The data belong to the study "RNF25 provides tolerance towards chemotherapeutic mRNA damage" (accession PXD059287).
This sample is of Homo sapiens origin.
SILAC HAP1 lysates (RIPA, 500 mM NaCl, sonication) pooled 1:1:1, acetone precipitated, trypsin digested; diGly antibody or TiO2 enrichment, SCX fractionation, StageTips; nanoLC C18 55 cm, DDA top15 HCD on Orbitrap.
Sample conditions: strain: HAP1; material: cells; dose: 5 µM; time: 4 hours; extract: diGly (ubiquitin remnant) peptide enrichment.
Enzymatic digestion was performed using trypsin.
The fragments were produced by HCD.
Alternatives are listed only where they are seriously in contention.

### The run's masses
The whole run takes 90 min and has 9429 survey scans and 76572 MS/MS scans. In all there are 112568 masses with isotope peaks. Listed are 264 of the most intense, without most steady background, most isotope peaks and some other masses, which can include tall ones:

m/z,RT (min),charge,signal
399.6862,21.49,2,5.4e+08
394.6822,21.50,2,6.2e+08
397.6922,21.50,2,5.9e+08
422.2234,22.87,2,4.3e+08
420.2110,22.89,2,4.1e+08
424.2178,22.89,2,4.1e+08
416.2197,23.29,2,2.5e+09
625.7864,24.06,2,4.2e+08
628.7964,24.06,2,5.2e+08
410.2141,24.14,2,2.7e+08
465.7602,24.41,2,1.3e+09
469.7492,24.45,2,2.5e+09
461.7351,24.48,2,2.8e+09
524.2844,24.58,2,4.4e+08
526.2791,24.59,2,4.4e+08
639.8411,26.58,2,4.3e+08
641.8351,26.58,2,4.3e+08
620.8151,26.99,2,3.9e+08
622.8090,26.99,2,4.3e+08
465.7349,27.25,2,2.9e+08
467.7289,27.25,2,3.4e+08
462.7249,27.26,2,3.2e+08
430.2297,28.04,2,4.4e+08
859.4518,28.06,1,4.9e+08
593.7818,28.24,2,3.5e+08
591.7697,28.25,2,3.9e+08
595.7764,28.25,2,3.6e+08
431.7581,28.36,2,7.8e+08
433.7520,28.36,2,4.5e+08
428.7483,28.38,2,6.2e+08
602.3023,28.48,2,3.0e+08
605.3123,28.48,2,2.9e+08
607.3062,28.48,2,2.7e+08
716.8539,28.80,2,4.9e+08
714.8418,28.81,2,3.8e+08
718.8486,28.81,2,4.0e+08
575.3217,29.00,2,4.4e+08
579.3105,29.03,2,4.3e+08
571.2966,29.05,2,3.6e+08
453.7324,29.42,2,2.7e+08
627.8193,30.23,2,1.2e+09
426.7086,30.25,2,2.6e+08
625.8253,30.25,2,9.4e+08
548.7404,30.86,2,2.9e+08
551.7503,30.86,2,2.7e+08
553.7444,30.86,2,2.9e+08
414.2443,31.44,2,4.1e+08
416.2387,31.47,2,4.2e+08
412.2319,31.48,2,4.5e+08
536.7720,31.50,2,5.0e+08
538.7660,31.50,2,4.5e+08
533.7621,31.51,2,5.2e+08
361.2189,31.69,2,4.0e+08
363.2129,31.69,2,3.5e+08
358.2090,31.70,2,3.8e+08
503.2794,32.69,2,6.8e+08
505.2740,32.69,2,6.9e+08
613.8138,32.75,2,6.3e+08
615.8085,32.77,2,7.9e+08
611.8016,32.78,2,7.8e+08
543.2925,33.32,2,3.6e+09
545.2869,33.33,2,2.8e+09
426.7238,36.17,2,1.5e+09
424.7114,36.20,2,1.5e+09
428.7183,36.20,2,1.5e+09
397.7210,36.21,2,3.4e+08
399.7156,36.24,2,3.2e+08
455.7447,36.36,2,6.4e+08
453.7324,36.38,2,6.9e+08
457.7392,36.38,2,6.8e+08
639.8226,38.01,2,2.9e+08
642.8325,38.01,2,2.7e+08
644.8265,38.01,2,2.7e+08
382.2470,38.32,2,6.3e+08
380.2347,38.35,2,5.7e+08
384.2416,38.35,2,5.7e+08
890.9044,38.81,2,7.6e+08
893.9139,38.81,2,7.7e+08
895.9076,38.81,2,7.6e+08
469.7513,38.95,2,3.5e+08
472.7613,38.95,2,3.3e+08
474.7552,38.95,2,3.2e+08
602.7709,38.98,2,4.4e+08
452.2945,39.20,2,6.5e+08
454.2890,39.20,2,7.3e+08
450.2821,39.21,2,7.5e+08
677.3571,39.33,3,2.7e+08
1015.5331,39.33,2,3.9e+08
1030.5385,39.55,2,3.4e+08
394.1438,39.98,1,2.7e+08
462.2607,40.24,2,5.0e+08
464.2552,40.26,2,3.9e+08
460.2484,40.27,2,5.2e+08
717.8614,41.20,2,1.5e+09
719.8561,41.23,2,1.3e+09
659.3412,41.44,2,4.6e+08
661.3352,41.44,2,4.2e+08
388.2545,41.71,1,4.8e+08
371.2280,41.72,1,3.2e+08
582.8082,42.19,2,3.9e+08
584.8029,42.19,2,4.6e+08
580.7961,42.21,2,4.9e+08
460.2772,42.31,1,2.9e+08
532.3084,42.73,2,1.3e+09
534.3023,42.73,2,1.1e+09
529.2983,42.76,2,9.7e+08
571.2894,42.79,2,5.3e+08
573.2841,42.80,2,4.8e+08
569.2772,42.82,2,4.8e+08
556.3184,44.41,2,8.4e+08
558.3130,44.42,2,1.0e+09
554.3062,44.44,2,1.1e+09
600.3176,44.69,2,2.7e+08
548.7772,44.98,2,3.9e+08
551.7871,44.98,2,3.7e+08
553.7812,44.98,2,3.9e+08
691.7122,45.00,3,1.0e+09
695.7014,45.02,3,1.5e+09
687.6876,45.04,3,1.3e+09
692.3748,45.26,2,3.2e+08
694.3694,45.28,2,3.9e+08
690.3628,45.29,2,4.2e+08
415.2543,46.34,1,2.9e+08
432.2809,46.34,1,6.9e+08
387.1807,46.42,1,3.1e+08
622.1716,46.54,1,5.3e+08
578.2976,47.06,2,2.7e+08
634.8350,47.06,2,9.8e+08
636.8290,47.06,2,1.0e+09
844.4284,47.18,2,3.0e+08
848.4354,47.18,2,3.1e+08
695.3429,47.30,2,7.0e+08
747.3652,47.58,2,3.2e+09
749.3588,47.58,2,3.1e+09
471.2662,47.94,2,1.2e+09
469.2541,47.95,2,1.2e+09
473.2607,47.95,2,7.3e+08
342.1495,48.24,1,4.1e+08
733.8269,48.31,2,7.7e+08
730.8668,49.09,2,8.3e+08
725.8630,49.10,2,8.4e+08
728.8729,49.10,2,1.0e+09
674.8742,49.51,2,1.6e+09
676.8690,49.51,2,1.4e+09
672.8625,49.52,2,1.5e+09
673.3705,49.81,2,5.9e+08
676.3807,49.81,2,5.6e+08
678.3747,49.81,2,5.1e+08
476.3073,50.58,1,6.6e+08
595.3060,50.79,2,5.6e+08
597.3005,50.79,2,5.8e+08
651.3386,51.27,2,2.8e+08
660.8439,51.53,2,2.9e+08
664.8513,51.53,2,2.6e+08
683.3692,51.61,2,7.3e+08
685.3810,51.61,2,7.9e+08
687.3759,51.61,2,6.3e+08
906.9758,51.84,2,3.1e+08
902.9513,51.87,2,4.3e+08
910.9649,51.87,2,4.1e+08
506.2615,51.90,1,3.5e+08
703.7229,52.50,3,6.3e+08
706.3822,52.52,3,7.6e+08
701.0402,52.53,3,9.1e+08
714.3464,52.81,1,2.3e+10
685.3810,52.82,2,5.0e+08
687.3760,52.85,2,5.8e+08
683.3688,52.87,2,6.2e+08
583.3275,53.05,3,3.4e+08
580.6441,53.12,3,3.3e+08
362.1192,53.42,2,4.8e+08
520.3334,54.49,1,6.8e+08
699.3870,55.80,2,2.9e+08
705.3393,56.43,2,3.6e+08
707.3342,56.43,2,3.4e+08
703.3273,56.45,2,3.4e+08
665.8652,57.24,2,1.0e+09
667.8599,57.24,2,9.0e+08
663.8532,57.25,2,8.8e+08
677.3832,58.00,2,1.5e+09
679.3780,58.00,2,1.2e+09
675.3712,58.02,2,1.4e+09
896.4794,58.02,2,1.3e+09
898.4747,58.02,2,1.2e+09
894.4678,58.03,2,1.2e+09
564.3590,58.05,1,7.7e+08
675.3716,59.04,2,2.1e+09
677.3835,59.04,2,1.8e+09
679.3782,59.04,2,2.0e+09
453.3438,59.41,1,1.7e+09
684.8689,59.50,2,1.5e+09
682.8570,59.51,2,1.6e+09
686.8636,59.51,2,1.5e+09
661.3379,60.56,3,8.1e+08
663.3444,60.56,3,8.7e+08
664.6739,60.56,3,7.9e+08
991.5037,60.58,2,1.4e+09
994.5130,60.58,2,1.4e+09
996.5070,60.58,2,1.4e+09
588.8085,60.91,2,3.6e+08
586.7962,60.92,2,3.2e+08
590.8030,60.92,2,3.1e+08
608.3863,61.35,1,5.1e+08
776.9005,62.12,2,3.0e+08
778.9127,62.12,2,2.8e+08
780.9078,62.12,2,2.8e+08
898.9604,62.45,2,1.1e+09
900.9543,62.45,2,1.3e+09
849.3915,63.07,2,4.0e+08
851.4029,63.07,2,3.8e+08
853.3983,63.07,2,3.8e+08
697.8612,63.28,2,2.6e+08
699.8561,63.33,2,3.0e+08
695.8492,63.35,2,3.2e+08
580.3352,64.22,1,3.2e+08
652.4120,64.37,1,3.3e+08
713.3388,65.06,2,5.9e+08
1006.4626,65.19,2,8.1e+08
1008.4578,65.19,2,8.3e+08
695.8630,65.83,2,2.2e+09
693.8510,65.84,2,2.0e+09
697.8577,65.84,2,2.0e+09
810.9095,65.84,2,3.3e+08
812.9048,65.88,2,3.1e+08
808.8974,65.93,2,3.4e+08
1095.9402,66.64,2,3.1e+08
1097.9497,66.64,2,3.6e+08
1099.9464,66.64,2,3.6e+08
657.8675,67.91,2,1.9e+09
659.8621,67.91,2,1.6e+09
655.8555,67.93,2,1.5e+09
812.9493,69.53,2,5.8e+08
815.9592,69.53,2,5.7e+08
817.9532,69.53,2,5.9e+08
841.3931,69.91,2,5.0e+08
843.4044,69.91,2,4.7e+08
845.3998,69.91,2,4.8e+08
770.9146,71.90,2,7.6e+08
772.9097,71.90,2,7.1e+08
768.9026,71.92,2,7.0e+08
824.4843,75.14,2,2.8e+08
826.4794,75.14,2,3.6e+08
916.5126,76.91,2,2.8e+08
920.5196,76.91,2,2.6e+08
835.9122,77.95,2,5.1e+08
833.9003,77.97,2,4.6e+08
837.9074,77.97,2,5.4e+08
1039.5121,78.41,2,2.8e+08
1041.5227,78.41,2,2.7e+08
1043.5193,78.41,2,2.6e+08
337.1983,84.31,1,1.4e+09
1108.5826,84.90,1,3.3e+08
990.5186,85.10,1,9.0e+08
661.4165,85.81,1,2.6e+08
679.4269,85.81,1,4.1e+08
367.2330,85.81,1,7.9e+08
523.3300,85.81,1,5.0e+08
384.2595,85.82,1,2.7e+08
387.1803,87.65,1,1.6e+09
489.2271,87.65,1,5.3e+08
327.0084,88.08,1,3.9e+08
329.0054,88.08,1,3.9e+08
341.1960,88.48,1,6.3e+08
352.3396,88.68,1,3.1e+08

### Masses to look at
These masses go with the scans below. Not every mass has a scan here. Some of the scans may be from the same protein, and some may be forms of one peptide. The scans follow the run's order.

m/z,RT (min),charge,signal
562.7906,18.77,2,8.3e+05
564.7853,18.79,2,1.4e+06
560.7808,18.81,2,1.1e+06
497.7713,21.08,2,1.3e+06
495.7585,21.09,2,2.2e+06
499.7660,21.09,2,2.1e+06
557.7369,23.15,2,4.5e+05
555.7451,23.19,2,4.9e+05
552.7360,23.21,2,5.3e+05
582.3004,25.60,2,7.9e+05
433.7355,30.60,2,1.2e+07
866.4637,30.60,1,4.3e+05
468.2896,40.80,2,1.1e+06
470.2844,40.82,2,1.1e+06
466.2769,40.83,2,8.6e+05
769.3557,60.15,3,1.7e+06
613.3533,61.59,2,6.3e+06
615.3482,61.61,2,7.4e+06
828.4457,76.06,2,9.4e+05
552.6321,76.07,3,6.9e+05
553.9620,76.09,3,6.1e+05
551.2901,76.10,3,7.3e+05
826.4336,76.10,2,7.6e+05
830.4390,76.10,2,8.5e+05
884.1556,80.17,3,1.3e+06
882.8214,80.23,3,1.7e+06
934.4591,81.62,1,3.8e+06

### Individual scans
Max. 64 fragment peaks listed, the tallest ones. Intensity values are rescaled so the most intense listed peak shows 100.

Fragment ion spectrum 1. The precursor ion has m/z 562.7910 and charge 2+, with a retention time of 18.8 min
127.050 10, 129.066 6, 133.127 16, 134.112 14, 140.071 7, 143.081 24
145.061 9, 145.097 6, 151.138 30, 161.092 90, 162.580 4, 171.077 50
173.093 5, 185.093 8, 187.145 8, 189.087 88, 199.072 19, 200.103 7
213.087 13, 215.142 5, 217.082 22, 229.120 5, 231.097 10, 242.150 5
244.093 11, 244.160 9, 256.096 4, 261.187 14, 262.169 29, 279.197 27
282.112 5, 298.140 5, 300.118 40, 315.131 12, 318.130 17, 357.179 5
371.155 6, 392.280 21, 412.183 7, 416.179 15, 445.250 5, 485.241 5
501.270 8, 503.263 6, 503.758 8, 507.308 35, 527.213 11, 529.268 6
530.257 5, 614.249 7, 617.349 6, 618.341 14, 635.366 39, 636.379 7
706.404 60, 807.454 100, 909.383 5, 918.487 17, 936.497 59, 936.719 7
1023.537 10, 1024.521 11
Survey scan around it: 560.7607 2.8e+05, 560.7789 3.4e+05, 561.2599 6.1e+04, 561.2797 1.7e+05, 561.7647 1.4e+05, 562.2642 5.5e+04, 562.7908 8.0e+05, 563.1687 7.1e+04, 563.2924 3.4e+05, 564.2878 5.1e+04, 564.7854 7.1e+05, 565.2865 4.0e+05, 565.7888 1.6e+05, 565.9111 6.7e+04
Proposed peptides:
1. TSETAQDIQK[+4.0251], firm
Peak identities:
151.14,y1
279.20,y2
392.28,y3
507.31,y4
635.37,y5
706.40,y6
807.45,y7
936.50,y8
1023.54,y9
189.09,b2
318.13,b3
133.13,y1-H2O
134.11,y1-NH3
261.19,y2-H2O
262.17,y2-NH3
617.35,y5-H2O
618.34,y5-NH3
918.49,y8-H2O
503.26,y9-H2O++
503.76,y9-NH3++
171.08,b2-H2O
300.12,b3-H2O
161.09,a2
145.10,TA-CO internal
173.09,TA internal
199.07,SE-H2O internal
200.10,AQ internal
213.09,ET-H2O internal
217.08,SE internal
229.12,DI internal
231.10,ET internal
242.15,IQ internal
244.09,QD internal
315.13,AQD internal
357.18,QDI internal
416.18,TAQD internal

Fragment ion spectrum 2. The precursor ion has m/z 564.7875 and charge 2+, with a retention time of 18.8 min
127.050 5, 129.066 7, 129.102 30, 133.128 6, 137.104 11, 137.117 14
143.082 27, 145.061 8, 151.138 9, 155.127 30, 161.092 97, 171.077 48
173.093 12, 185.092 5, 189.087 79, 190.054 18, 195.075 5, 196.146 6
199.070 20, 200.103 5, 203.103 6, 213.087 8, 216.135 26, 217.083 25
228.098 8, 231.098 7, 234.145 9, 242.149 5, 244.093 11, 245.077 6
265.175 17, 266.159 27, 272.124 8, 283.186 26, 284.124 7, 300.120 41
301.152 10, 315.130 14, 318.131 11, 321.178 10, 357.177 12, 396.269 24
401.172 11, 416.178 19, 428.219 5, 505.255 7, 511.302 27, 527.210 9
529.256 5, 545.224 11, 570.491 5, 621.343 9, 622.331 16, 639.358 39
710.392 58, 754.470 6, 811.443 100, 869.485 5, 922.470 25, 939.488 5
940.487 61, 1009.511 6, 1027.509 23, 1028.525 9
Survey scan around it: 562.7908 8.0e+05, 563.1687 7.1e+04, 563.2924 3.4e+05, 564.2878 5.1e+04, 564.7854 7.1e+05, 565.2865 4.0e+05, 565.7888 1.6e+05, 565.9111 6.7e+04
Compared with scan 1, this peptide measures about 3.99 Da heavier. Recurring here: scan 1's b2 and b3. Moved by the same mass: that scan's y1 to 155.13, y2 to 283.19, y3 to 396.27, y4 to 511.30, y5 to 639.36.
Proposed peptides:
1. TSETAQDIQK[+8.0142], firm
Peak identities:
155.13,y1
283.19,y2
396.27,y3
511.30,y4
639.36,y5
710.39,y6
811.44,y7
940.49,y8
1027.51,y9
189.09,b2
318.13,b3
137.12,y1-H2O
265.18,y2-H2O
266.16,y2-NH3
621.34,y5-H2O
622.33,y5-NH3
922.47,y8-H2O
1009.51,y9-H2O
505.26,y9-H2O++
171.08,b2-H2O
300.12,b3-H2O
401.17,b4-H2O
161.09,a2
173.09,TA internal
199.07,SE-H2O internal
200.10,AQ internal
203.10,ET-CO internal
213.09,ET-H2O internal
217.08,SE internal
231.10,ET internal
242.15,IQ internal
244.09,QD internal
301.15,TAQ internal
315.13,AQD internal
357.18,QDI internal
416.18,TAQD internal

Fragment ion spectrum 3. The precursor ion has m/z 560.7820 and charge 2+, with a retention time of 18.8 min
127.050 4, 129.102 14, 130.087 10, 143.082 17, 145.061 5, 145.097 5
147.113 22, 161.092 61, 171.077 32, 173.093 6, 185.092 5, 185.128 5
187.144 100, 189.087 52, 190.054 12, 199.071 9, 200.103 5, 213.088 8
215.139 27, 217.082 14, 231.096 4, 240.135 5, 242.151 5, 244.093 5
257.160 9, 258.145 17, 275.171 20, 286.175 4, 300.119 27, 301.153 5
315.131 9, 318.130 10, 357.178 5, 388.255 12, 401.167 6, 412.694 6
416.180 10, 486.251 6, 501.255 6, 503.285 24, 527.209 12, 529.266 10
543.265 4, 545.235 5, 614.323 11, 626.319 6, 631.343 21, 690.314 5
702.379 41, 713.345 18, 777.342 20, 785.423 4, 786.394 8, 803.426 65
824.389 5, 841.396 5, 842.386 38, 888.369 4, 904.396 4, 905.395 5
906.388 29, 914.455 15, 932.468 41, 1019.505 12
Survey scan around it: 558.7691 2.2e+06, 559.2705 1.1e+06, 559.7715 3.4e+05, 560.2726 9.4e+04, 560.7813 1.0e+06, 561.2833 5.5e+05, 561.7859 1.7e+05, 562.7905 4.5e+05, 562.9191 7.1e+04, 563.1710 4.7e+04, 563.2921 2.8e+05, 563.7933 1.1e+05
Compared with scan 1, the neutral mass is about 4.02 Da lighter. Recurring here: that scan's b2 and b3. Shifted by that mass: that scan's y2 to 275.17, y3 to 388.26, y4 to 503.29, y5 to 631.34, y6 to 702.38.
Proposed peptides:
1. TSETAQDIQK, firm
Peak identities:
147.11,y1
275.17,y2
388.26,y3
503.29,y4
631.34,y5
702.38,y6
803.43,y7
932.47,y8
1019.51,y9
189.09,b2
318.13,b3
129.10,y1-H2O
130.09,y1-NH3
257.16,y2-H2O
258.15,y2-NH3
486.25,y4-NH3
785.42,y7-H2O
786.39,y7-NH3
914.46,y8-H2O
501.26,y9-H2O++
171.08,b2-H2O
300.12,b3-H2O
401.17,b4-H2O
161.09,a2
145.10,TA-CO internal
173.09,TA internal
199.07,SE-H2O internal
200.10,AQ internal
213.09,ET-H2O internal
217.08,SE internal
231.10,ET internal
242.15,IQ internal
244.09,QD internal
301.15,TAQ internal
315.13,AQD internal
357.18,QDI internal
416.18,TAQD internal

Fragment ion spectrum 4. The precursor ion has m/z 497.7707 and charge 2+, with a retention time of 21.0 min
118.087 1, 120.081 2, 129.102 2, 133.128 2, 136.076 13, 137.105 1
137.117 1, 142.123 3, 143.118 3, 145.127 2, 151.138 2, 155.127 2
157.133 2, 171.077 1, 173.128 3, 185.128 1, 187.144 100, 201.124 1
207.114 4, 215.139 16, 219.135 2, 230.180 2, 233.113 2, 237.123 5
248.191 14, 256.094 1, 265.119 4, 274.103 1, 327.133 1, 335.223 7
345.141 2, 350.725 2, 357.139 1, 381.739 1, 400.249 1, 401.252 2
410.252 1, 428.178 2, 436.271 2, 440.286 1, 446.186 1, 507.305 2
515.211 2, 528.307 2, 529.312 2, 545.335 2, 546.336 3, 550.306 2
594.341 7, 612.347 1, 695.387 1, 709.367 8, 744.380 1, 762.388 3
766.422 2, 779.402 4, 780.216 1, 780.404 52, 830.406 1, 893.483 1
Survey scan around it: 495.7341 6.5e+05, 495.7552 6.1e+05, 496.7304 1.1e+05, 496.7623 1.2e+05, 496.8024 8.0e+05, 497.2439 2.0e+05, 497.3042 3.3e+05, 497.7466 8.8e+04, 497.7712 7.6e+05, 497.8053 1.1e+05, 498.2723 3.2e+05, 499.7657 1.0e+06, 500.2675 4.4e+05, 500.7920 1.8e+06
Proposed peptides:
1. TIADSATSPK[+4.0251], firm
Peak identities:
151.14,y1
248.19,y2
335.22,y3
436.27,y4
507.31,y5
594.34,y6
709.37,y7
780.40,y8
893.48,y9
215.14,b2
133.13,y1-H2O
230.18,y2-H2O
762.39,y8-H2O
187.14,a2
157.13,IA-CO internal
185.13,IA internal
256.09,ADS-H2O internal
274.10,ADS internal
345.14,ADSA internal

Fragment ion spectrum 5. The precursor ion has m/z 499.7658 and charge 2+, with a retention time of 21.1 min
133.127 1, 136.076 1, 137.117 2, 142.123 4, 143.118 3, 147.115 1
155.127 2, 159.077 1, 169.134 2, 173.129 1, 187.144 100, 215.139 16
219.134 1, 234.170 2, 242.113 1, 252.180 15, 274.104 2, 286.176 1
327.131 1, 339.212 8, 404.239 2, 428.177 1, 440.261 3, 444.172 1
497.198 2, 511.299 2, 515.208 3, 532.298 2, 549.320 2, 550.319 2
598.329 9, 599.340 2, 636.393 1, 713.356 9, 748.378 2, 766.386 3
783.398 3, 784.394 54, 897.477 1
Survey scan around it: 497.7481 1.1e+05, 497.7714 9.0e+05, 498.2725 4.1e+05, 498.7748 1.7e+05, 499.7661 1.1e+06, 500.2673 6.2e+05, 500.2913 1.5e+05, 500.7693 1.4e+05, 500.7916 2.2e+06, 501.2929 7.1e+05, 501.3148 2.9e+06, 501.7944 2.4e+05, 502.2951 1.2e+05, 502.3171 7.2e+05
Against scan 4, the neutral mass is about 3.99 Da heavier. Shared peaks include scan 4's b2. Moved by the same mass: scan 4's y1 to 155.13, y2 to 252.18, y3 to 339.21, y4 to 440.26, y5 to 511.30.
Proposed peptides:
1. TIADSATSPK[+8.0142], firm
Peak identities:
155.13,y1
252.18,y2
339.21,y3
440.26,y4
511.30,y5
598.33,y6
713.36,y7
784.39,y8
897.48,y9
215.14,b2
286.18,b3
137.12,y1-H2O
234.17,y2-H2O
766.39,y8-H2O
187.14,a2
159.08,SA internal
274.10,ADS internal

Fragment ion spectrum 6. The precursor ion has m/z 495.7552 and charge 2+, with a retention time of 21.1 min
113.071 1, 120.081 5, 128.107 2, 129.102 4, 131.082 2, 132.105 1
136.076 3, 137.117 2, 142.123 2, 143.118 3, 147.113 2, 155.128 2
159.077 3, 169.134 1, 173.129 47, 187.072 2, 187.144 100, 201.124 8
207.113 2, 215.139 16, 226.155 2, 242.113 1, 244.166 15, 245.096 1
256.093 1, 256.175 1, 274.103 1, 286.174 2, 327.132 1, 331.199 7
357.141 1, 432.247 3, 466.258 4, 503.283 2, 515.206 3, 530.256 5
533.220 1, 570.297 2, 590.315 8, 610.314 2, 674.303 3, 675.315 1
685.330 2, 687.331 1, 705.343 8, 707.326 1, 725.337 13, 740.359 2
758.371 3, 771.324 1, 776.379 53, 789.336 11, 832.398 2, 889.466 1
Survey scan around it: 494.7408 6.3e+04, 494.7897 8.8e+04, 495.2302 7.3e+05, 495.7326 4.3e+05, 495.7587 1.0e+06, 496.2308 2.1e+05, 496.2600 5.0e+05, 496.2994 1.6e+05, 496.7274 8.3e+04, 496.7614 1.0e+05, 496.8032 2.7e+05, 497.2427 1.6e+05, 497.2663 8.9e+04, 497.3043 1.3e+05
Compared with scan 4, the neutral mass is about 4.03 Da lighter. Shared peaks include that scan's b2. Moved by the same mass: that scan's y1 to 147.11, y2 to 244.17, y3 to 331.20, y4 to 432.25, y5 to 503.28.
Proposed peptides:
1. TIADSATSPK, good
Peak identities:
147.11,y1
244.17,y2
331.20,y3
432.25,y4
503.28,y5
590.32,y6
705.34,y7
776.38,y8
889.47,y9
215.14,b2
286.17,b3
129.10,y1-H2O
226.16,y2-H2O
687.33,y7-H2O
758.37,y8-H2O
187.14,a2
131.08,SA-CO internal
159.08,SA internal
187.07,AD internal
256.09,ADS-H2O internal
274.10,ADS internal

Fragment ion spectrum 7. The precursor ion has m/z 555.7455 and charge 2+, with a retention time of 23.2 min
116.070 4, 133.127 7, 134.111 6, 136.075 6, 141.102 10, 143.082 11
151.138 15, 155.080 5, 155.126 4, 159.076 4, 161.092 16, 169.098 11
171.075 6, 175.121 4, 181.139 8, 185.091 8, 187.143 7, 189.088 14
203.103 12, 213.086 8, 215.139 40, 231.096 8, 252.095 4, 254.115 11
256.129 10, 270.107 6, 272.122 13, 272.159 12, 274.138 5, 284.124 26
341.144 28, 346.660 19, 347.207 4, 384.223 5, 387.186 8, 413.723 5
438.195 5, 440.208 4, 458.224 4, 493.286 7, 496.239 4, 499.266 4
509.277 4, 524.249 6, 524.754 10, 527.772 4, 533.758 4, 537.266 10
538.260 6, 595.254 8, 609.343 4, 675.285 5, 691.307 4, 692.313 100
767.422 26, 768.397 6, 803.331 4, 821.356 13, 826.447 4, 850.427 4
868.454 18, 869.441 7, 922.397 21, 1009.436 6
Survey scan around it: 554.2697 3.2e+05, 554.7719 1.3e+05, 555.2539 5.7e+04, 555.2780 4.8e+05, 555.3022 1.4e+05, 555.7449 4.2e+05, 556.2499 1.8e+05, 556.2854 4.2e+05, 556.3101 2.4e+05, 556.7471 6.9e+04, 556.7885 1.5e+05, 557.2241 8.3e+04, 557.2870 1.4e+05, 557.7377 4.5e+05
Proposed peptides:
1. TSTEPGC[+125.0477]ER[+6.0201], good
Peak identities:
181.14,y1
595.25,y4
692.31,y5
346.66,y5++
821.36,y6
922.40,y7
1009.44,y8
189.09,b2
675.29,y5-NH3
171.08,b2-H2O
272.12,b3-H2O
161.09,a2
284.12,EPG internal

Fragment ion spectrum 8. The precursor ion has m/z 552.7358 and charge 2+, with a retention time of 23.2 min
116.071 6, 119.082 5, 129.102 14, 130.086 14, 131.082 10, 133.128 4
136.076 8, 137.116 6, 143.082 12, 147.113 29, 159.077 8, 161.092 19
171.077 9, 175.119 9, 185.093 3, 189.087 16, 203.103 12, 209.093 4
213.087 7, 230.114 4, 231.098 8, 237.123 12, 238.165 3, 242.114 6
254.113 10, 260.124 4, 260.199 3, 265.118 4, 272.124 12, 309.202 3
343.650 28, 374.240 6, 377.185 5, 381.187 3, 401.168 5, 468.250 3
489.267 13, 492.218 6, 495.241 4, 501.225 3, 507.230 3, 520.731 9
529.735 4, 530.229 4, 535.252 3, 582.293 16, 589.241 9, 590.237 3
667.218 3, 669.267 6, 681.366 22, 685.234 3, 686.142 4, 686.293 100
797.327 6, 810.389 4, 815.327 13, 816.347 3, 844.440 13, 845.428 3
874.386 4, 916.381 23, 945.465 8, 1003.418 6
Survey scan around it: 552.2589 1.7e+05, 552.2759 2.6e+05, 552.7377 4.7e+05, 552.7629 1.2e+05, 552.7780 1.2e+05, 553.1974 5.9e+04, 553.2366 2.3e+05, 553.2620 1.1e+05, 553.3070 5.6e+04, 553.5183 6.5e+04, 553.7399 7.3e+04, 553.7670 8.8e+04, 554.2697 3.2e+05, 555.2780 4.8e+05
Compared with scan 7, this peptide measures about 6.02 Da lighter. Recurring here: that scan's b2. Shifted by that mass, divided by the ion's charge: that scan's y1 to 175.12, y4 to 589.24, y5 to 686.29, y5++ to 343.65, y6 to 815.33.
Proposed peptides:
1. TSTEPGC[+125.0477]ER, good
Peak identities:
175.12,y1
589.24,y4
686.29,y5
343.65,y5++
815.33,y6
916.38,y7
1003.42,y8
189.09,b2
669.27,y5-NH3
797.33,y6-H2O
171.08,b2-H2O
272.12,b3-H2O
401.17,b4-H2O
161.09,a2
203.10,TE-CO internal
213.09,TE-H2O internal
231.10,TE internal

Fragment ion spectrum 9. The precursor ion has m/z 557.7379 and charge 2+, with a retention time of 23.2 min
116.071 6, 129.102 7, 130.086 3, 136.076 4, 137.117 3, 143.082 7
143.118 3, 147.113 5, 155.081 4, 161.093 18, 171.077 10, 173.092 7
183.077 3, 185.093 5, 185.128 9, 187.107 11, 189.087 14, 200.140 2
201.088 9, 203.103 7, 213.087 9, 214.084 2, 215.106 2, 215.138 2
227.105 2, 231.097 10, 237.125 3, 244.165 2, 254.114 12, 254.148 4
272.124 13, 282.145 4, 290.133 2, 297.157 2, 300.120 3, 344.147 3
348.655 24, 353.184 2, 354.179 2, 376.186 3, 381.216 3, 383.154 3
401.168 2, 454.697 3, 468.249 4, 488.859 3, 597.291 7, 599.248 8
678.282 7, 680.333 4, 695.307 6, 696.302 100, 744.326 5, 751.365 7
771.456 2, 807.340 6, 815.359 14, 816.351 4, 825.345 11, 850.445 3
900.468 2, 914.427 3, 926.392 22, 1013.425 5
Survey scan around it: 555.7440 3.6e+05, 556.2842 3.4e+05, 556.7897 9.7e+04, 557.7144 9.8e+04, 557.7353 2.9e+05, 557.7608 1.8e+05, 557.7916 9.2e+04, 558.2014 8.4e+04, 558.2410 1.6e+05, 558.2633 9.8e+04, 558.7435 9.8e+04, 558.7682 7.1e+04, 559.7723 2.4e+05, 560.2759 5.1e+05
Relative to scan 8, this peptide measures about 10.00 Da heavier. Shared peaks include that scan's b2. Shifted by that mass, divided by the ion's charge: scan 8's y1 to 185.13, y4 to 599.25, y5 to 696.30, y5++ to 348.66, y6 to 825.35.
Proposed peptides:
1. TSTEPGC[+125.0477]ER[+10.0083], good
Peak identities:
185.13,y1
599.25,y4
696.30,y5
348.66,y5++
825.35,y6
926.39,y7
1013.43,y8
189.09,b2
290.13,b3
807.34,y6-H2O
454.70,y7-H2O++
171.08,b2-H2O
272.12,b3-H2O
401.17,b4-H2O
161.09,a2
155.08,PG internal
203.10,TE-CO internal
213.09,TE-H2O internal
227.11,EP internal
231.10,TE internal

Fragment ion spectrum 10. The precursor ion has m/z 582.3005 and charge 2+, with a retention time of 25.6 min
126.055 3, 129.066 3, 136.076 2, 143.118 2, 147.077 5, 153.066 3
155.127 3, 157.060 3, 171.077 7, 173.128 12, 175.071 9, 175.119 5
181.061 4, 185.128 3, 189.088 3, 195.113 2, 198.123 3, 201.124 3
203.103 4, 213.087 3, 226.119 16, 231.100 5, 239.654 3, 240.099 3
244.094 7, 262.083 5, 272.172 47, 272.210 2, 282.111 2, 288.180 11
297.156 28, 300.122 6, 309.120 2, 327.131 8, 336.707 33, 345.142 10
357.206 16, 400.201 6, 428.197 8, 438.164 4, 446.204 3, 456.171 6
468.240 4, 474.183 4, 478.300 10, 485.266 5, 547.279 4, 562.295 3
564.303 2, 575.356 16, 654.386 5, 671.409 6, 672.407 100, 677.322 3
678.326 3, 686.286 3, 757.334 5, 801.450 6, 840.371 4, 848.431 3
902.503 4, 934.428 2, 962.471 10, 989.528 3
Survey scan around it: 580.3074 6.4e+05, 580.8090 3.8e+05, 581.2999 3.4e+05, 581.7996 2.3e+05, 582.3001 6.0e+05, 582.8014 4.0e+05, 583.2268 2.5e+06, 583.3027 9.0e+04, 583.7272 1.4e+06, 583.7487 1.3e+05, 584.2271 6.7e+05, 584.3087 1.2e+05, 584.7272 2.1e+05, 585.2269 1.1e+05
Proposed peptides:
1. SSSTEPPPPVR[+10.0083], firm
Peak identities:
185.13,y1
478.30,y4
575.36,y5
288.18,y5++
672.41,y6
336.71,y6++
801.45,y7
902.50,y8
989.53,y9
175.07,b2
157.06,b2-H2O
244.09,b3-H2O
345.14,b4-H2O
474.18,b5-H2O
147.08,a2
171.08,ST-H2O internal
189.09,ST internal
195.11,PP internal
203.10,TE-CO internal
213.09,TE-H2O internal
231.10,TE internal

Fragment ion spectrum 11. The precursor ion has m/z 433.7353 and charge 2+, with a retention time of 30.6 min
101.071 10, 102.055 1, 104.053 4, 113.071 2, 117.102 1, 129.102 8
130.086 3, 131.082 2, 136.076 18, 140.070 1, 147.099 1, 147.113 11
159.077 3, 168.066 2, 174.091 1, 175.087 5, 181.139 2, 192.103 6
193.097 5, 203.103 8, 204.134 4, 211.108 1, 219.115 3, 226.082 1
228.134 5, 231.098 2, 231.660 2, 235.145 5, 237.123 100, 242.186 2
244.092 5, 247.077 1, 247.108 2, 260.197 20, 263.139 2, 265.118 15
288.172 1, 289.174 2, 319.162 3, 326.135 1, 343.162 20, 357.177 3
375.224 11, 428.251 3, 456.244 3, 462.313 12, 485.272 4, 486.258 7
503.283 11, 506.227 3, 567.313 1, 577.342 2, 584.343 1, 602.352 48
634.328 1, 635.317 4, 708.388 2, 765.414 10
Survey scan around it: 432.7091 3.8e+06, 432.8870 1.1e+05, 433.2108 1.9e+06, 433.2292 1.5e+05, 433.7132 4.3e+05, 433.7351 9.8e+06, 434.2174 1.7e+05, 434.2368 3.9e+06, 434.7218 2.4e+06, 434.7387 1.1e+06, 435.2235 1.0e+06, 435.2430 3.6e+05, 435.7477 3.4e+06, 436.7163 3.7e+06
Proposed peptides:
1. TYVQDLK, firm
Peak identities:
147.11,y1
260.20,y2
375.22,y3
503.28,y4
602.35,y5
765.41,y6
265.12,b2
129.10,y1-H2O
130.09,y1-NH3
242.19,y2-H2O
485.27,y4-H2O
486.26,y4-NH3
584.34,y5-H2O
247.11,b2-H2O
237.12,a2
228.13,VQ internal
235.15,YV-CO internal
244.09,QD internal
263.14,YV internal
343.16,VQD internal
357.18,QDL internal
456.24,VQDL internal
506.23,YVQD internal
101.07,immonium Q
136.08,immonium Y

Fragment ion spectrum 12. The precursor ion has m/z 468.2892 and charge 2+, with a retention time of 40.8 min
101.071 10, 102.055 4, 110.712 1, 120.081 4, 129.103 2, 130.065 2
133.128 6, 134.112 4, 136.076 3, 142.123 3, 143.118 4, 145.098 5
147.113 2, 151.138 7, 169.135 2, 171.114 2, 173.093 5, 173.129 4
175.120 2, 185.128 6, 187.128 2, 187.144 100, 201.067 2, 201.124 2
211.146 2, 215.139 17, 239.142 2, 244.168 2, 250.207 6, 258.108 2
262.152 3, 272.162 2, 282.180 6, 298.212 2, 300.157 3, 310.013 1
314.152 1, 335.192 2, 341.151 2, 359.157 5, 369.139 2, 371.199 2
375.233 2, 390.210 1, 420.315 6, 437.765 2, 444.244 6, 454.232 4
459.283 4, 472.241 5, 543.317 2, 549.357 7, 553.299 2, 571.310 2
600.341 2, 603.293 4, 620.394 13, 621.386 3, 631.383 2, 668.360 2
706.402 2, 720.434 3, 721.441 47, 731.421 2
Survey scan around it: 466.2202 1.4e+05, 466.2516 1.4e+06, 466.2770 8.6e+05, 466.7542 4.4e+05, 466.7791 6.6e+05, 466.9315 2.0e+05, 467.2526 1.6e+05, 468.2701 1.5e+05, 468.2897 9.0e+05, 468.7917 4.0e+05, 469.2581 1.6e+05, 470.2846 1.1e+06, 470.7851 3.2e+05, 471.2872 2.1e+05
Proposed peptides:
1. TLTAEGLVK[+4.0251], firm
Peak identities:
151.14,y1
250.21,y2
420.32,y4
549.36,y5
620.39,y6
721.44,y7
215.14,b2
133.13,y1-H2O
134.11,y1-NH3
668.36,b7-H2O
187.14,a2
459.28,p-H2O++
143.12,GL-CO internal
145.10,TA-CO internal
171.11,GL internal
173.09,TA internal
258.11,AEG internal
300.16,EGL internal
359.16,TAEG internal
102.06,immonium E

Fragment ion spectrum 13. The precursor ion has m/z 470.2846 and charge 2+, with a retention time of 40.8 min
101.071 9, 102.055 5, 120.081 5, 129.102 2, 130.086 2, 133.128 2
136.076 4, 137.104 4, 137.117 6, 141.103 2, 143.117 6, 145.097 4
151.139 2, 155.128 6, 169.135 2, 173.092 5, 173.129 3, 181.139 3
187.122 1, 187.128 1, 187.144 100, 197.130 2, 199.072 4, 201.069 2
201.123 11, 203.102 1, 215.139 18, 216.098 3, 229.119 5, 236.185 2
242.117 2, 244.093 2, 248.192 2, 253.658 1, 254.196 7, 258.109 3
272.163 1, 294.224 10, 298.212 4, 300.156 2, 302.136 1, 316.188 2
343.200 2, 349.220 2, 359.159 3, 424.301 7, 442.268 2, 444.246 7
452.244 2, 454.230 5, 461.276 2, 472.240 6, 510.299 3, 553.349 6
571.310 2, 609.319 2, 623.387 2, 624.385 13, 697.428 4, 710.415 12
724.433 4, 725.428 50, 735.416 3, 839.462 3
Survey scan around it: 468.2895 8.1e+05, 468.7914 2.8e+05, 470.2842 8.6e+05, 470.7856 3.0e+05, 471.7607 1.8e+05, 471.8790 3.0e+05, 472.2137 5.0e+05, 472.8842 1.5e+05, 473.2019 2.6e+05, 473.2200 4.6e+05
Against scan 12, this peptide measures about 3.99 Da heavier. Shared peaks include scan 12's b2. Moved by the same mass: scan 12's y1 to 155.13, y2 to 254.20, y4 to 424.30, y5 to 553.35, y6 to 624.39.
Proposed peptides:
1. TLTAEGLVK[+8.0142], firm
Peak identities:
155.13,y1
254.20,y2
424.30,y4
553.35,y5
624.39,y6
725.43,y7
215.14,b2
316.19,b3
137.12,y1-H2O
236.19,y2-H2O
197.13,b2-H2O
187.14,a2
461.28,p-H2O++
145.10,TA-CO internal
173.09,TA internal
258.11,AEG internal
300.16,EGL internal
302.14,TAE internal
359.16,TAEG internal
102.06,immonium E

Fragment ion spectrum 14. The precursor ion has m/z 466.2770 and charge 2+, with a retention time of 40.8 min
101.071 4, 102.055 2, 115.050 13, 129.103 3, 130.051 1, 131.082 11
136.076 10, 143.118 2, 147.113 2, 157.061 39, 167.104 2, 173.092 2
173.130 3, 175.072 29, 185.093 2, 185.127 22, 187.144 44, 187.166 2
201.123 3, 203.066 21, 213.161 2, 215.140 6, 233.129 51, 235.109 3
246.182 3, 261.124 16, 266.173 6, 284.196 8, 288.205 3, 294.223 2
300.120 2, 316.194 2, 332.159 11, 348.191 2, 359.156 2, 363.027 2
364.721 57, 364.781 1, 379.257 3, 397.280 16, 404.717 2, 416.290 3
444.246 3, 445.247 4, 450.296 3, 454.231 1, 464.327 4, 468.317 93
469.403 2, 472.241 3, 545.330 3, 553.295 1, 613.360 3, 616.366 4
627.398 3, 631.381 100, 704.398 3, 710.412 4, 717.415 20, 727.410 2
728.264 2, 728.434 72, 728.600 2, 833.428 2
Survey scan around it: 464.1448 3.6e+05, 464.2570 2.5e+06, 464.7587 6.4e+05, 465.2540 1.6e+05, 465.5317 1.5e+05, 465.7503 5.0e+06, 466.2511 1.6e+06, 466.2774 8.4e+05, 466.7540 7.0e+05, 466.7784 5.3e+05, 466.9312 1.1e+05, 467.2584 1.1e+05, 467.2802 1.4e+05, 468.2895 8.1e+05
Against scan 12, the neutral mass is about 4.02 Da lighter. The peaks in common include that scan's b2. Shifted by that mass: that scan's y1 to 147.11, y2 to 246.18, y4 to 416.29, y5 to 545.33, y6 to 616.37.
Proposed peptides:
1. TLTAEGLVK, good
Peak identities:
147.11,y1
246.18,y2
416.29,y4
545.33,y5
616.37,y6
717.42,y7
215.14,b2
129.10,y1-H2O
187.14,a2
102.06,immonium E

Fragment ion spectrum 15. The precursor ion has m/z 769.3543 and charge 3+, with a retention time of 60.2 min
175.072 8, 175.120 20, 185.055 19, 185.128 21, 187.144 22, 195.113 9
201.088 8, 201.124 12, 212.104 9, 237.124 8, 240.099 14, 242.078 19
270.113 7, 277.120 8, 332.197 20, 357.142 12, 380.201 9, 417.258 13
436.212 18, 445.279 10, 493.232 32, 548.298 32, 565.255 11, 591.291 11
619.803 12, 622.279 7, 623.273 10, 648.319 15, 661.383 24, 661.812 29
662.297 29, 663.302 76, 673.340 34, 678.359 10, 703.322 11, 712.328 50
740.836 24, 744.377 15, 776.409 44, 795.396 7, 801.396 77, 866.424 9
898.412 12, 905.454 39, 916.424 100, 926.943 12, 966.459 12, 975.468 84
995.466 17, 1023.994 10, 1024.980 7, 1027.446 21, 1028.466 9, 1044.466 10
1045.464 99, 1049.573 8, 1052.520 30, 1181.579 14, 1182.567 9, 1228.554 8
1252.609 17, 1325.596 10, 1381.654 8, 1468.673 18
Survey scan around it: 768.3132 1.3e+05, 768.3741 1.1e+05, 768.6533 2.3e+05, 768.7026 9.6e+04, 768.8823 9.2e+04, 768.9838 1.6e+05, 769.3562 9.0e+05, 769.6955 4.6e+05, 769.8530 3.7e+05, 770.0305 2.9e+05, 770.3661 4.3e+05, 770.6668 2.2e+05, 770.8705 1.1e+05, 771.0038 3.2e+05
Proposed peptides:
1. DSGPPPSTVSEAEFEDIMK[+114.0429]R, good
Peak identities:
175.12,y1
417.26,y2
548.30,y3
661.38,y4
776.41,y5
905.45,y6
1052.52,y7
1181.58,y8
591.29,y8++
1252.61,y9
1381.65,y10
1468.67,y11
926.94,y15++
975.47,y16++
1023.99,y17++
357.14,b4
380.20,y5-NH3++
966.46,y16-H2O++
185.06,b2-H2O
242.08,b3-H2O
175.07,a2

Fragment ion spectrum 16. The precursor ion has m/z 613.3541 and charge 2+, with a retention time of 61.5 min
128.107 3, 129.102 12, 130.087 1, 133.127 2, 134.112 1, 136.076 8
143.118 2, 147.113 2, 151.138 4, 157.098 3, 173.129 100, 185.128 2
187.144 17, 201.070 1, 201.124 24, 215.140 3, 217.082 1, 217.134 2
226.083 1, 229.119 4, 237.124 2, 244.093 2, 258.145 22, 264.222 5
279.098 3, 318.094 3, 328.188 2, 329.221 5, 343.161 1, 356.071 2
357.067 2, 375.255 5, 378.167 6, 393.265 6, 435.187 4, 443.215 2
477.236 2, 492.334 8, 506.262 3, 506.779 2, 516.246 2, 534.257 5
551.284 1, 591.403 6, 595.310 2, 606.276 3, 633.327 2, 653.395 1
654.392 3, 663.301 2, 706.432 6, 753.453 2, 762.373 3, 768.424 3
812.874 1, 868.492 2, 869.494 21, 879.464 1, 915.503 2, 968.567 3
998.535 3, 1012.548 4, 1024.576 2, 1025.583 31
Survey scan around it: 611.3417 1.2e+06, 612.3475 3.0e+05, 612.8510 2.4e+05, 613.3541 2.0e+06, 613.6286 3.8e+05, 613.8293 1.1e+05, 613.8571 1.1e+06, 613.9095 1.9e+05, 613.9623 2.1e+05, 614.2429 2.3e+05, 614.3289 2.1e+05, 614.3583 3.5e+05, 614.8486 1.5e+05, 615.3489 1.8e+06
Proposed peptides:
1. SIGVYDVVELK[+4.0251], firm
Peak identities:
151.14,y1
264.22,y2
393.27,y3
492.33,y4
591.40,y5
706.43,y6
869.49,y7
968.57,y8
1025.58,y9
201.12,b2
258.15,b3
133.13,y1-H2O
134.11,y1-NH3
375.26,y3-H2O
173.13,a2
129.10,GV-CO internal
157.10,GV internal
229.12,VE internal
279.10,YD internal
328.19,VVE internal
378.17,VYD internal
435.19,GVYD internal
443.22,DVVE internal
477.24,VYDV internal
136.08,immonium Y

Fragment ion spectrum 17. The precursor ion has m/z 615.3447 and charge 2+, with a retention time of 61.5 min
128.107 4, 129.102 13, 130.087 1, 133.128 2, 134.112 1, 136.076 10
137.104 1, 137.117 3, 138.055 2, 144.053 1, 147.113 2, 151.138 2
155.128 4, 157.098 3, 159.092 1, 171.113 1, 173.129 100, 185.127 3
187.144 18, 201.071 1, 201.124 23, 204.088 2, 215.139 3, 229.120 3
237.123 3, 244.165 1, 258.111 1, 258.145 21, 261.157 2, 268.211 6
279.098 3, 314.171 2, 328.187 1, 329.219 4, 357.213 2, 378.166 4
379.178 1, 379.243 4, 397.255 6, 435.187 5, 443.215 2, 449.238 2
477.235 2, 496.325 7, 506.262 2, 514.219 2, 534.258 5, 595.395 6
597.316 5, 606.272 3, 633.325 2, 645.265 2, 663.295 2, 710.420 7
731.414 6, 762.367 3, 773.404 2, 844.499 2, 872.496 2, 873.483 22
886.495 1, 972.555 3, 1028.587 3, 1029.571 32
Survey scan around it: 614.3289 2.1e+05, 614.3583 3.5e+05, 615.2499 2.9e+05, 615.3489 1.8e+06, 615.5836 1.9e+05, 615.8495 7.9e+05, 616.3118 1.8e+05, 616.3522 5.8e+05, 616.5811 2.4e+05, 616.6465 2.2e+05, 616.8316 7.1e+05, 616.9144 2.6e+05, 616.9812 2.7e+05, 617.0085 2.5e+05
Relative to scan 16, the neutral mass is about 3.98 Da heavier. Shared peaks include that scan's b2 and b3. Moved by the same mass: that scan's y2 to 268.21, y3 to 397.26, y4 to 496.33, y5 to 595.40, y6 to 710.42.
Proposed peptides:
1. SIGVYDVVELK[+8.0142], firm
Peak identities:
155.13,y1
268.21,y2
397.26,y3
496.33,y4
595.40,y5
710.42,y6
873.48,y7
972.56,y8
1029.57,y9
201.12,b2
258.15,b3
357.21,b4
137.12,y1-H2O
379.24,y3-H2O
173.13,a2
329.22,a4
129.10,GV-CO internal
157.10,GV internal
171.11,IG internal
229.12,VE internal
279.10,YD internal
314.17,DVV internal
328.19,VVE internal
378.17,VYD internal
435.19,GVYD internal
443.22,DVVE internal
477.24,VYDV internal
136.08,immonium Y

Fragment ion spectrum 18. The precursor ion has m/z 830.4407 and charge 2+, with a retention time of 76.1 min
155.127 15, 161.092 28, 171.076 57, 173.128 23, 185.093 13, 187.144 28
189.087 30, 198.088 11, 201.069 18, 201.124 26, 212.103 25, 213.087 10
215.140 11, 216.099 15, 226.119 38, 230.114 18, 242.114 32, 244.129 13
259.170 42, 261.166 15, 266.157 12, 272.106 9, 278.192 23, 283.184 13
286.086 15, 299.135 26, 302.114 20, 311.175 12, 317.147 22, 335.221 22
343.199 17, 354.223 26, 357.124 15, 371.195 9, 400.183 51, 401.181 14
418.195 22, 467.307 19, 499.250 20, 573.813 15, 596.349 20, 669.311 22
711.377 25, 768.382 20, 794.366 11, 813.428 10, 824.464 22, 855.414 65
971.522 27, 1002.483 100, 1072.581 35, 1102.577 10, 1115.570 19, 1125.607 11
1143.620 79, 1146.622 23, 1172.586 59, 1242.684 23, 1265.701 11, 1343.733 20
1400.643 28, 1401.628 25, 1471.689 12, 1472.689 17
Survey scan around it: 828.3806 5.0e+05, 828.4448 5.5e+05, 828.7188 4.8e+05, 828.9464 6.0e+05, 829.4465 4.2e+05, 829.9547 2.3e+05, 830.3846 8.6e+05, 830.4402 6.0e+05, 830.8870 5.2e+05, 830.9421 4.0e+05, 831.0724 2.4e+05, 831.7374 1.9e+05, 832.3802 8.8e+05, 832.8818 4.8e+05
Proposed peptides:
1. TSQTVATFLDELAQK[+8.0142], firm
Peak identities:
155.13,y1
283.18,y2
354.22,y3
467.31,y4
596.35,y5
711.38,y6
824.46,y7
971.52,y8
1072.58,y9
1143.62,y10
1242.68,y11
1343.73,y12
189.09,b2
317.15,b3
418.20,b4
266.16,y2-NH3
1125.61,y10-H2O
171.08,b2-H2O
299.14,b3-H2O
400.18,b4-H2O
499.25,b5-H2O
161.09,a2

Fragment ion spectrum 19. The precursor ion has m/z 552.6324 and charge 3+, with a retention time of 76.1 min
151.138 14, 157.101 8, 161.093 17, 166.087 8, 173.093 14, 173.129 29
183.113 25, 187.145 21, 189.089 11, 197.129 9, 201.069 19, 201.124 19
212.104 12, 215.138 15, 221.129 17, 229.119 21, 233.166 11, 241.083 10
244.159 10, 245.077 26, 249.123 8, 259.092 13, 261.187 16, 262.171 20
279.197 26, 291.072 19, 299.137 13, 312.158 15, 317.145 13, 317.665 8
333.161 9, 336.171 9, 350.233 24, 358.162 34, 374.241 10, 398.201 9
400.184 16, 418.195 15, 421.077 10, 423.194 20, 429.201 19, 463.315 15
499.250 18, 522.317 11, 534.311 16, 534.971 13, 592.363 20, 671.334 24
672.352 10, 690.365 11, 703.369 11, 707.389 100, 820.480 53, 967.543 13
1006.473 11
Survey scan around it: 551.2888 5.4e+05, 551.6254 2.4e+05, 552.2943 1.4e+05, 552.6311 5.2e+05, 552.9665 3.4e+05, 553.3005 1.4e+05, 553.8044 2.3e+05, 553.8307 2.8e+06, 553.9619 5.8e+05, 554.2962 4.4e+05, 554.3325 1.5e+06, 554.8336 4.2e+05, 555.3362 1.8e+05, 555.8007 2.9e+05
Compared with scan 18, the neutral mass is about 3.99 Da lighter. Recurring here: scan 18's b2, b3 and b4. Moved by the same mass: that scan's y1 to 151.14, y2 to 279.20, y3 to 350.23, y4 to 463.32, y5 to 592.36.
Proposed peptides:
1. TSQTVATFLDELAQK[+4.0251], firm
Peak identities:
151.14,y1
279.20,y2
350.23,y3
463.32,y4
592.36,y5
707.39,y6
820.48,y7
967.54,y8
189.09,b2
317.15,b3
418.20,b4
261.19,y2-H2O
262.17,y2-NH3
690.37,y6-NH3
299.14,b3-H2O
400.18,b4-H2O
499.25,b5-H2O
671.33,b7-H2O
161.09,a2
173.09,AT internal
173.13,TV-CO internal
183.11,TV-H2O internal
201.12,TV internal
221.13,TF-CO internal
229.12,LD internal
245.08,DE internal
249.12,TF internal
358.16,LDE internal
429.20,DELA internal

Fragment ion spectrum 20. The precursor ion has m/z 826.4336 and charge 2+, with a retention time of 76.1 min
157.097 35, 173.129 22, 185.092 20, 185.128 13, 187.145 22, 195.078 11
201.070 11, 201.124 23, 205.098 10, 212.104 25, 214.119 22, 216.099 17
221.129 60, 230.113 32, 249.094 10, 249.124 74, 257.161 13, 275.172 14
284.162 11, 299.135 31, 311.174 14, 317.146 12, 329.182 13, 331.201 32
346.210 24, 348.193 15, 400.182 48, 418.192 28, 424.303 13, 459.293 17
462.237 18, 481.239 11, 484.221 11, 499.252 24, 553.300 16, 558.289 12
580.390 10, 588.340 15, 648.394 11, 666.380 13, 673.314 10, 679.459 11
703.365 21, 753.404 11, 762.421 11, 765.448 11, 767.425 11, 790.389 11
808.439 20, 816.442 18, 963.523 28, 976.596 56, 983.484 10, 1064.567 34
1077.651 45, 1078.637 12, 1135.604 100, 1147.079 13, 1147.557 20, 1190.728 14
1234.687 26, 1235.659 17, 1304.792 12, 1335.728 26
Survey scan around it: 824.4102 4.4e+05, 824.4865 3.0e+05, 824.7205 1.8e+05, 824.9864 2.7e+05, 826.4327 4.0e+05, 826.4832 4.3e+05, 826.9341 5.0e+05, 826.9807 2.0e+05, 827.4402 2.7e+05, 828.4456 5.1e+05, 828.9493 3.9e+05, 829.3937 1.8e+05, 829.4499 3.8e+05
Against scan 19, the neutral mass is about 4.02 Da lighter. Recurring here: that scan's b3 and b4. Moved by the same mass: scan 19's y2 to 275.17, y3 to 346.21, y4 to 459.29, y5 to 588.34, y6 to 703.37.
Proposed peptides:
1. TSQTVATFLDELAQK, firm
Peak identities:
275.17,y2
346.21,y3
459.29,y4
588.34,y5
703.37,y6
816.44,y7
963.52,y8
1064.57,y9
1135.60,y10
1234.69,y11
1335.73,y12
317.15,b3
418.19,b4
257.16,y2-H2O
329.18,y3-NH3
299.14,b3-H2O
400.18,b4-H2O
499.25,b5-H2O

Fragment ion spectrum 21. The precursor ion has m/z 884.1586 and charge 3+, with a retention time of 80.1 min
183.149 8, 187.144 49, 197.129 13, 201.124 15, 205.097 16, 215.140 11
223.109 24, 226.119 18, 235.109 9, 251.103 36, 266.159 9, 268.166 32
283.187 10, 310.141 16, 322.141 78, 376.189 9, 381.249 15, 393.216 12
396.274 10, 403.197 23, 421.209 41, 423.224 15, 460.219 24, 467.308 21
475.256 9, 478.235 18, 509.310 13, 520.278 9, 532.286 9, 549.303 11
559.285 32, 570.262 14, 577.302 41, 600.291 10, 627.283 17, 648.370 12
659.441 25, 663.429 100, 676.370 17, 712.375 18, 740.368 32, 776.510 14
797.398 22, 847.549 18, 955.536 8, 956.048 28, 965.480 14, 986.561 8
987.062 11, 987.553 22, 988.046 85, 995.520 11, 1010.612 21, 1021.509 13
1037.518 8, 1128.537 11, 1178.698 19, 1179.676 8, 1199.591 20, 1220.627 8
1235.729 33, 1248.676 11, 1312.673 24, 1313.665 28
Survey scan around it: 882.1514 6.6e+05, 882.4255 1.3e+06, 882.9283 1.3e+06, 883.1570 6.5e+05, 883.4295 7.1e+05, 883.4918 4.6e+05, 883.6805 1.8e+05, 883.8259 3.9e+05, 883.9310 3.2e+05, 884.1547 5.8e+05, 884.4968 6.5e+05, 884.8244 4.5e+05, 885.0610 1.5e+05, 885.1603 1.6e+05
Proposed peptides:
1. SYAVVGVPPDIM[+15.9949]GIGPAYAIPVALQK[+8.0142], firm
Peak identities:
283.19,y2
396.27,y3
467.31,y4
663.43,y6
776.51,y7
847.55,y8
1010.61,y9
1178.70,y11
1235.73,y12
988.05,y19++
251.10,b2
322.14,b3
421.21,b4
520.28,b5
577.30,b6
676.37,b7
266.16,y2-NH3
956.05,y19-CH4SO++
403.20,b4-H2O
559.29,b6-H2O
223.11,a2
393.22,a4
549.30,a6
648.37,a7
197.13,VP internal
226.12,GPA internal
235.11,YA internal
268.17,IGP internal
310.14,PPD internal
381.25,AIPV internal
423.22,PPDI internal
509.31,PVALQ internal
570.26,PPDIM[+15.9949] internal
627.28,PPDIM[+15.9949]G internal

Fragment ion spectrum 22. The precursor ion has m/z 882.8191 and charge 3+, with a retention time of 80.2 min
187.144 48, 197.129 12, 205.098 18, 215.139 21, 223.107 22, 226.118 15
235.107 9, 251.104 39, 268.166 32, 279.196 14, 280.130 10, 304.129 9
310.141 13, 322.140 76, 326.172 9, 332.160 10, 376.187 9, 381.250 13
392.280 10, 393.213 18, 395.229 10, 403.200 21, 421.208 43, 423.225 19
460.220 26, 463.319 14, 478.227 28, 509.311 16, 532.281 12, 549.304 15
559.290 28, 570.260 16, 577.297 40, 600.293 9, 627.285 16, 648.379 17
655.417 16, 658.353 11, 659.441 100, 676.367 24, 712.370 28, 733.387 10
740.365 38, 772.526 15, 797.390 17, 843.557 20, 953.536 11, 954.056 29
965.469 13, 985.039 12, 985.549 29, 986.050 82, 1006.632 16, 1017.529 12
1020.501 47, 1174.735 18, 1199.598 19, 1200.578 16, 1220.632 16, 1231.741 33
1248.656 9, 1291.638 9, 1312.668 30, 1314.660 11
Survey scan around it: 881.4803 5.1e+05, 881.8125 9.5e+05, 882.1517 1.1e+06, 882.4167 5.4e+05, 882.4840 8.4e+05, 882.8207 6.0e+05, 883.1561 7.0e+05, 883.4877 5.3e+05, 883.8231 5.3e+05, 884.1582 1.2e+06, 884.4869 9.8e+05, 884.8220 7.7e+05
Relative to scan 21, the neutral mass is about 4.02 Da lighter. The peaks in common include scan 21's b2, b3, b4, b6 and b7. Moved by the same mass, divided by the ion's charge: scan 21's y19++ to 986.05.
Proposed peptides:
1. SYAVVGVPPDIM[+15.9949]GIGPAYAIPVALQK[+4.0251], firm
Peak identities:
279.20,y2
392.28,y3
463.32,y4
659.44,y6
772.53,y7
843.56,y8
1006.63,y9
1231.74,y12
986.05,y19++
251.10,b2
322.14,b3
421.21,b4
577.30,b6
676.37,b7
954.06,y19-CH4SO++
304.13,b3-H2O
403.20,b4-H2O
559.29,b6-H2O
658.35,b7-H2O
223.11,a2
393.21,a4
549.30,a6
197.13,VP internal
226.12,GPA internal
235.11,YA internal
268.17,IGP internal
310.14,PPD internal
326.17,PDI internal
332.16,PAY internal
381.25,AIPV internal
423.23,PPDI internal
509.31,PVALQ internal
570.26,PPDIM[+15.9949] internal
627.29,PPDIM[+15.9949]G internal

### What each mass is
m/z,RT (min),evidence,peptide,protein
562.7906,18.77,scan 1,TSETAQDIQK[+4.0251],PLEKHG1
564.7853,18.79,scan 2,TSETAQDIQK[+8.0142],PLEKHG1
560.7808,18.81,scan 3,TSETAQDIQK,PLEKHG1
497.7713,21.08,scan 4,TIADSATSPK[+4.0251],PLEKHG1
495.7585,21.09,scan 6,TIADSATSPK,PLEKHG1
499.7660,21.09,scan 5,TIADSATSPK[+8.0142],PLEKHG1
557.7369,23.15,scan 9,TSTEPGC[+125.0477]ER[+10.0083],ZBTB40
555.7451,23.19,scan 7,TSTEPGC[+125.0477]ER[+6.0201],ZBTB40
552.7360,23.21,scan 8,TSTEPGC[+125.0477]ER,ZBTB40
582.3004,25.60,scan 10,SSSTEPPPPVR[+10.0083],CPSF7
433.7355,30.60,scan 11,TYVQDLK,PLEKHG1
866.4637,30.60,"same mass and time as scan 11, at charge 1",TYVQDLK,PLEKHG1
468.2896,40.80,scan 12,TLTAEGLVK[+4.0251],ZBTB40
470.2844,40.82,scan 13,TLTAEGLVK[+8.0142],ZBTB40
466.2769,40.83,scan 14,TLTAEGLVK,ZBTB40
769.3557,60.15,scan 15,DSGPPPSTVSEAEFEDIMK[+114.0429]R,CPSF7
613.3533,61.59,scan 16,SIGVYDVVELK[+4.0251],CPSF7
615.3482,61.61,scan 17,SIGVYDVVELK[+8.0142],CPSF7
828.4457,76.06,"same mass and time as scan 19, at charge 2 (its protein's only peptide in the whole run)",TSQTVATFLDELAQK[+4.0251],THOP1 (rests on one peptide)
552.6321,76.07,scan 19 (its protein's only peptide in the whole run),TSQTVATFLDELAQK[+4.0251],THOP1 (rests on one peptide)
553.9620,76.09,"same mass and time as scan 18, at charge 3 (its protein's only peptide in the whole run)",TSQTVATFLDELAQK[+8.0142],THOP1 (rests on one peptide)
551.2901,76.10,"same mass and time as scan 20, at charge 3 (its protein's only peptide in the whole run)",TSQTVATFLDELAQK,THOP1 (rests on one peptide)
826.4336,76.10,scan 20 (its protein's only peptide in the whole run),TSQTVATFLDELAQK,THOP1 (rests on one peptide)
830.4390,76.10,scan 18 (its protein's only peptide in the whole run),TSQTVATFLDELAQK[+8.0142],THOP1 (rests on one peptide)
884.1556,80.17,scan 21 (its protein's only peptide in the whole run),SYAVVGVPPDIM[+15.9949]GIGPAYAIPVALQK[+8.0142],ACAA1 (rests on one peptide)
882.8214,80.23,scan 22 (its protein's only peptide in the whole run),SYAVVGVPPDIM[+15.9949]GIGPAYAIPVALQK[+4.0251],ACAA1 (rests on one peptide)
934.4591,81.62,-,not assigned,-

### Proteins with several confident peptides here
- Scans 1, 2, 3, 4, 5, 6 and 11: 3 peptides of Pleckstrin homology domain-containing family G member 1 (PLEKHG1, Q9ULL1). These scans cover residues 101-110, 127-133 and 481-490 of its 1385 residues.
- Scans 7, 8, 9, 12, 13 and 14: 2 peptides of Zinc finger and BTB domain-containing protein 40 (ZBTB40, Q9NUA8). These scans cover residues 228-236 and 416-424 of its 1239 residues.
- Scans 10, 15, 16 and 17: 3 peptides of Cleavage and polyadenylation specificity factor subunit 7 (CPSF7, Q8N684). These scans cover residues 46-56, 104-114 and 324-343 of its 471 residues.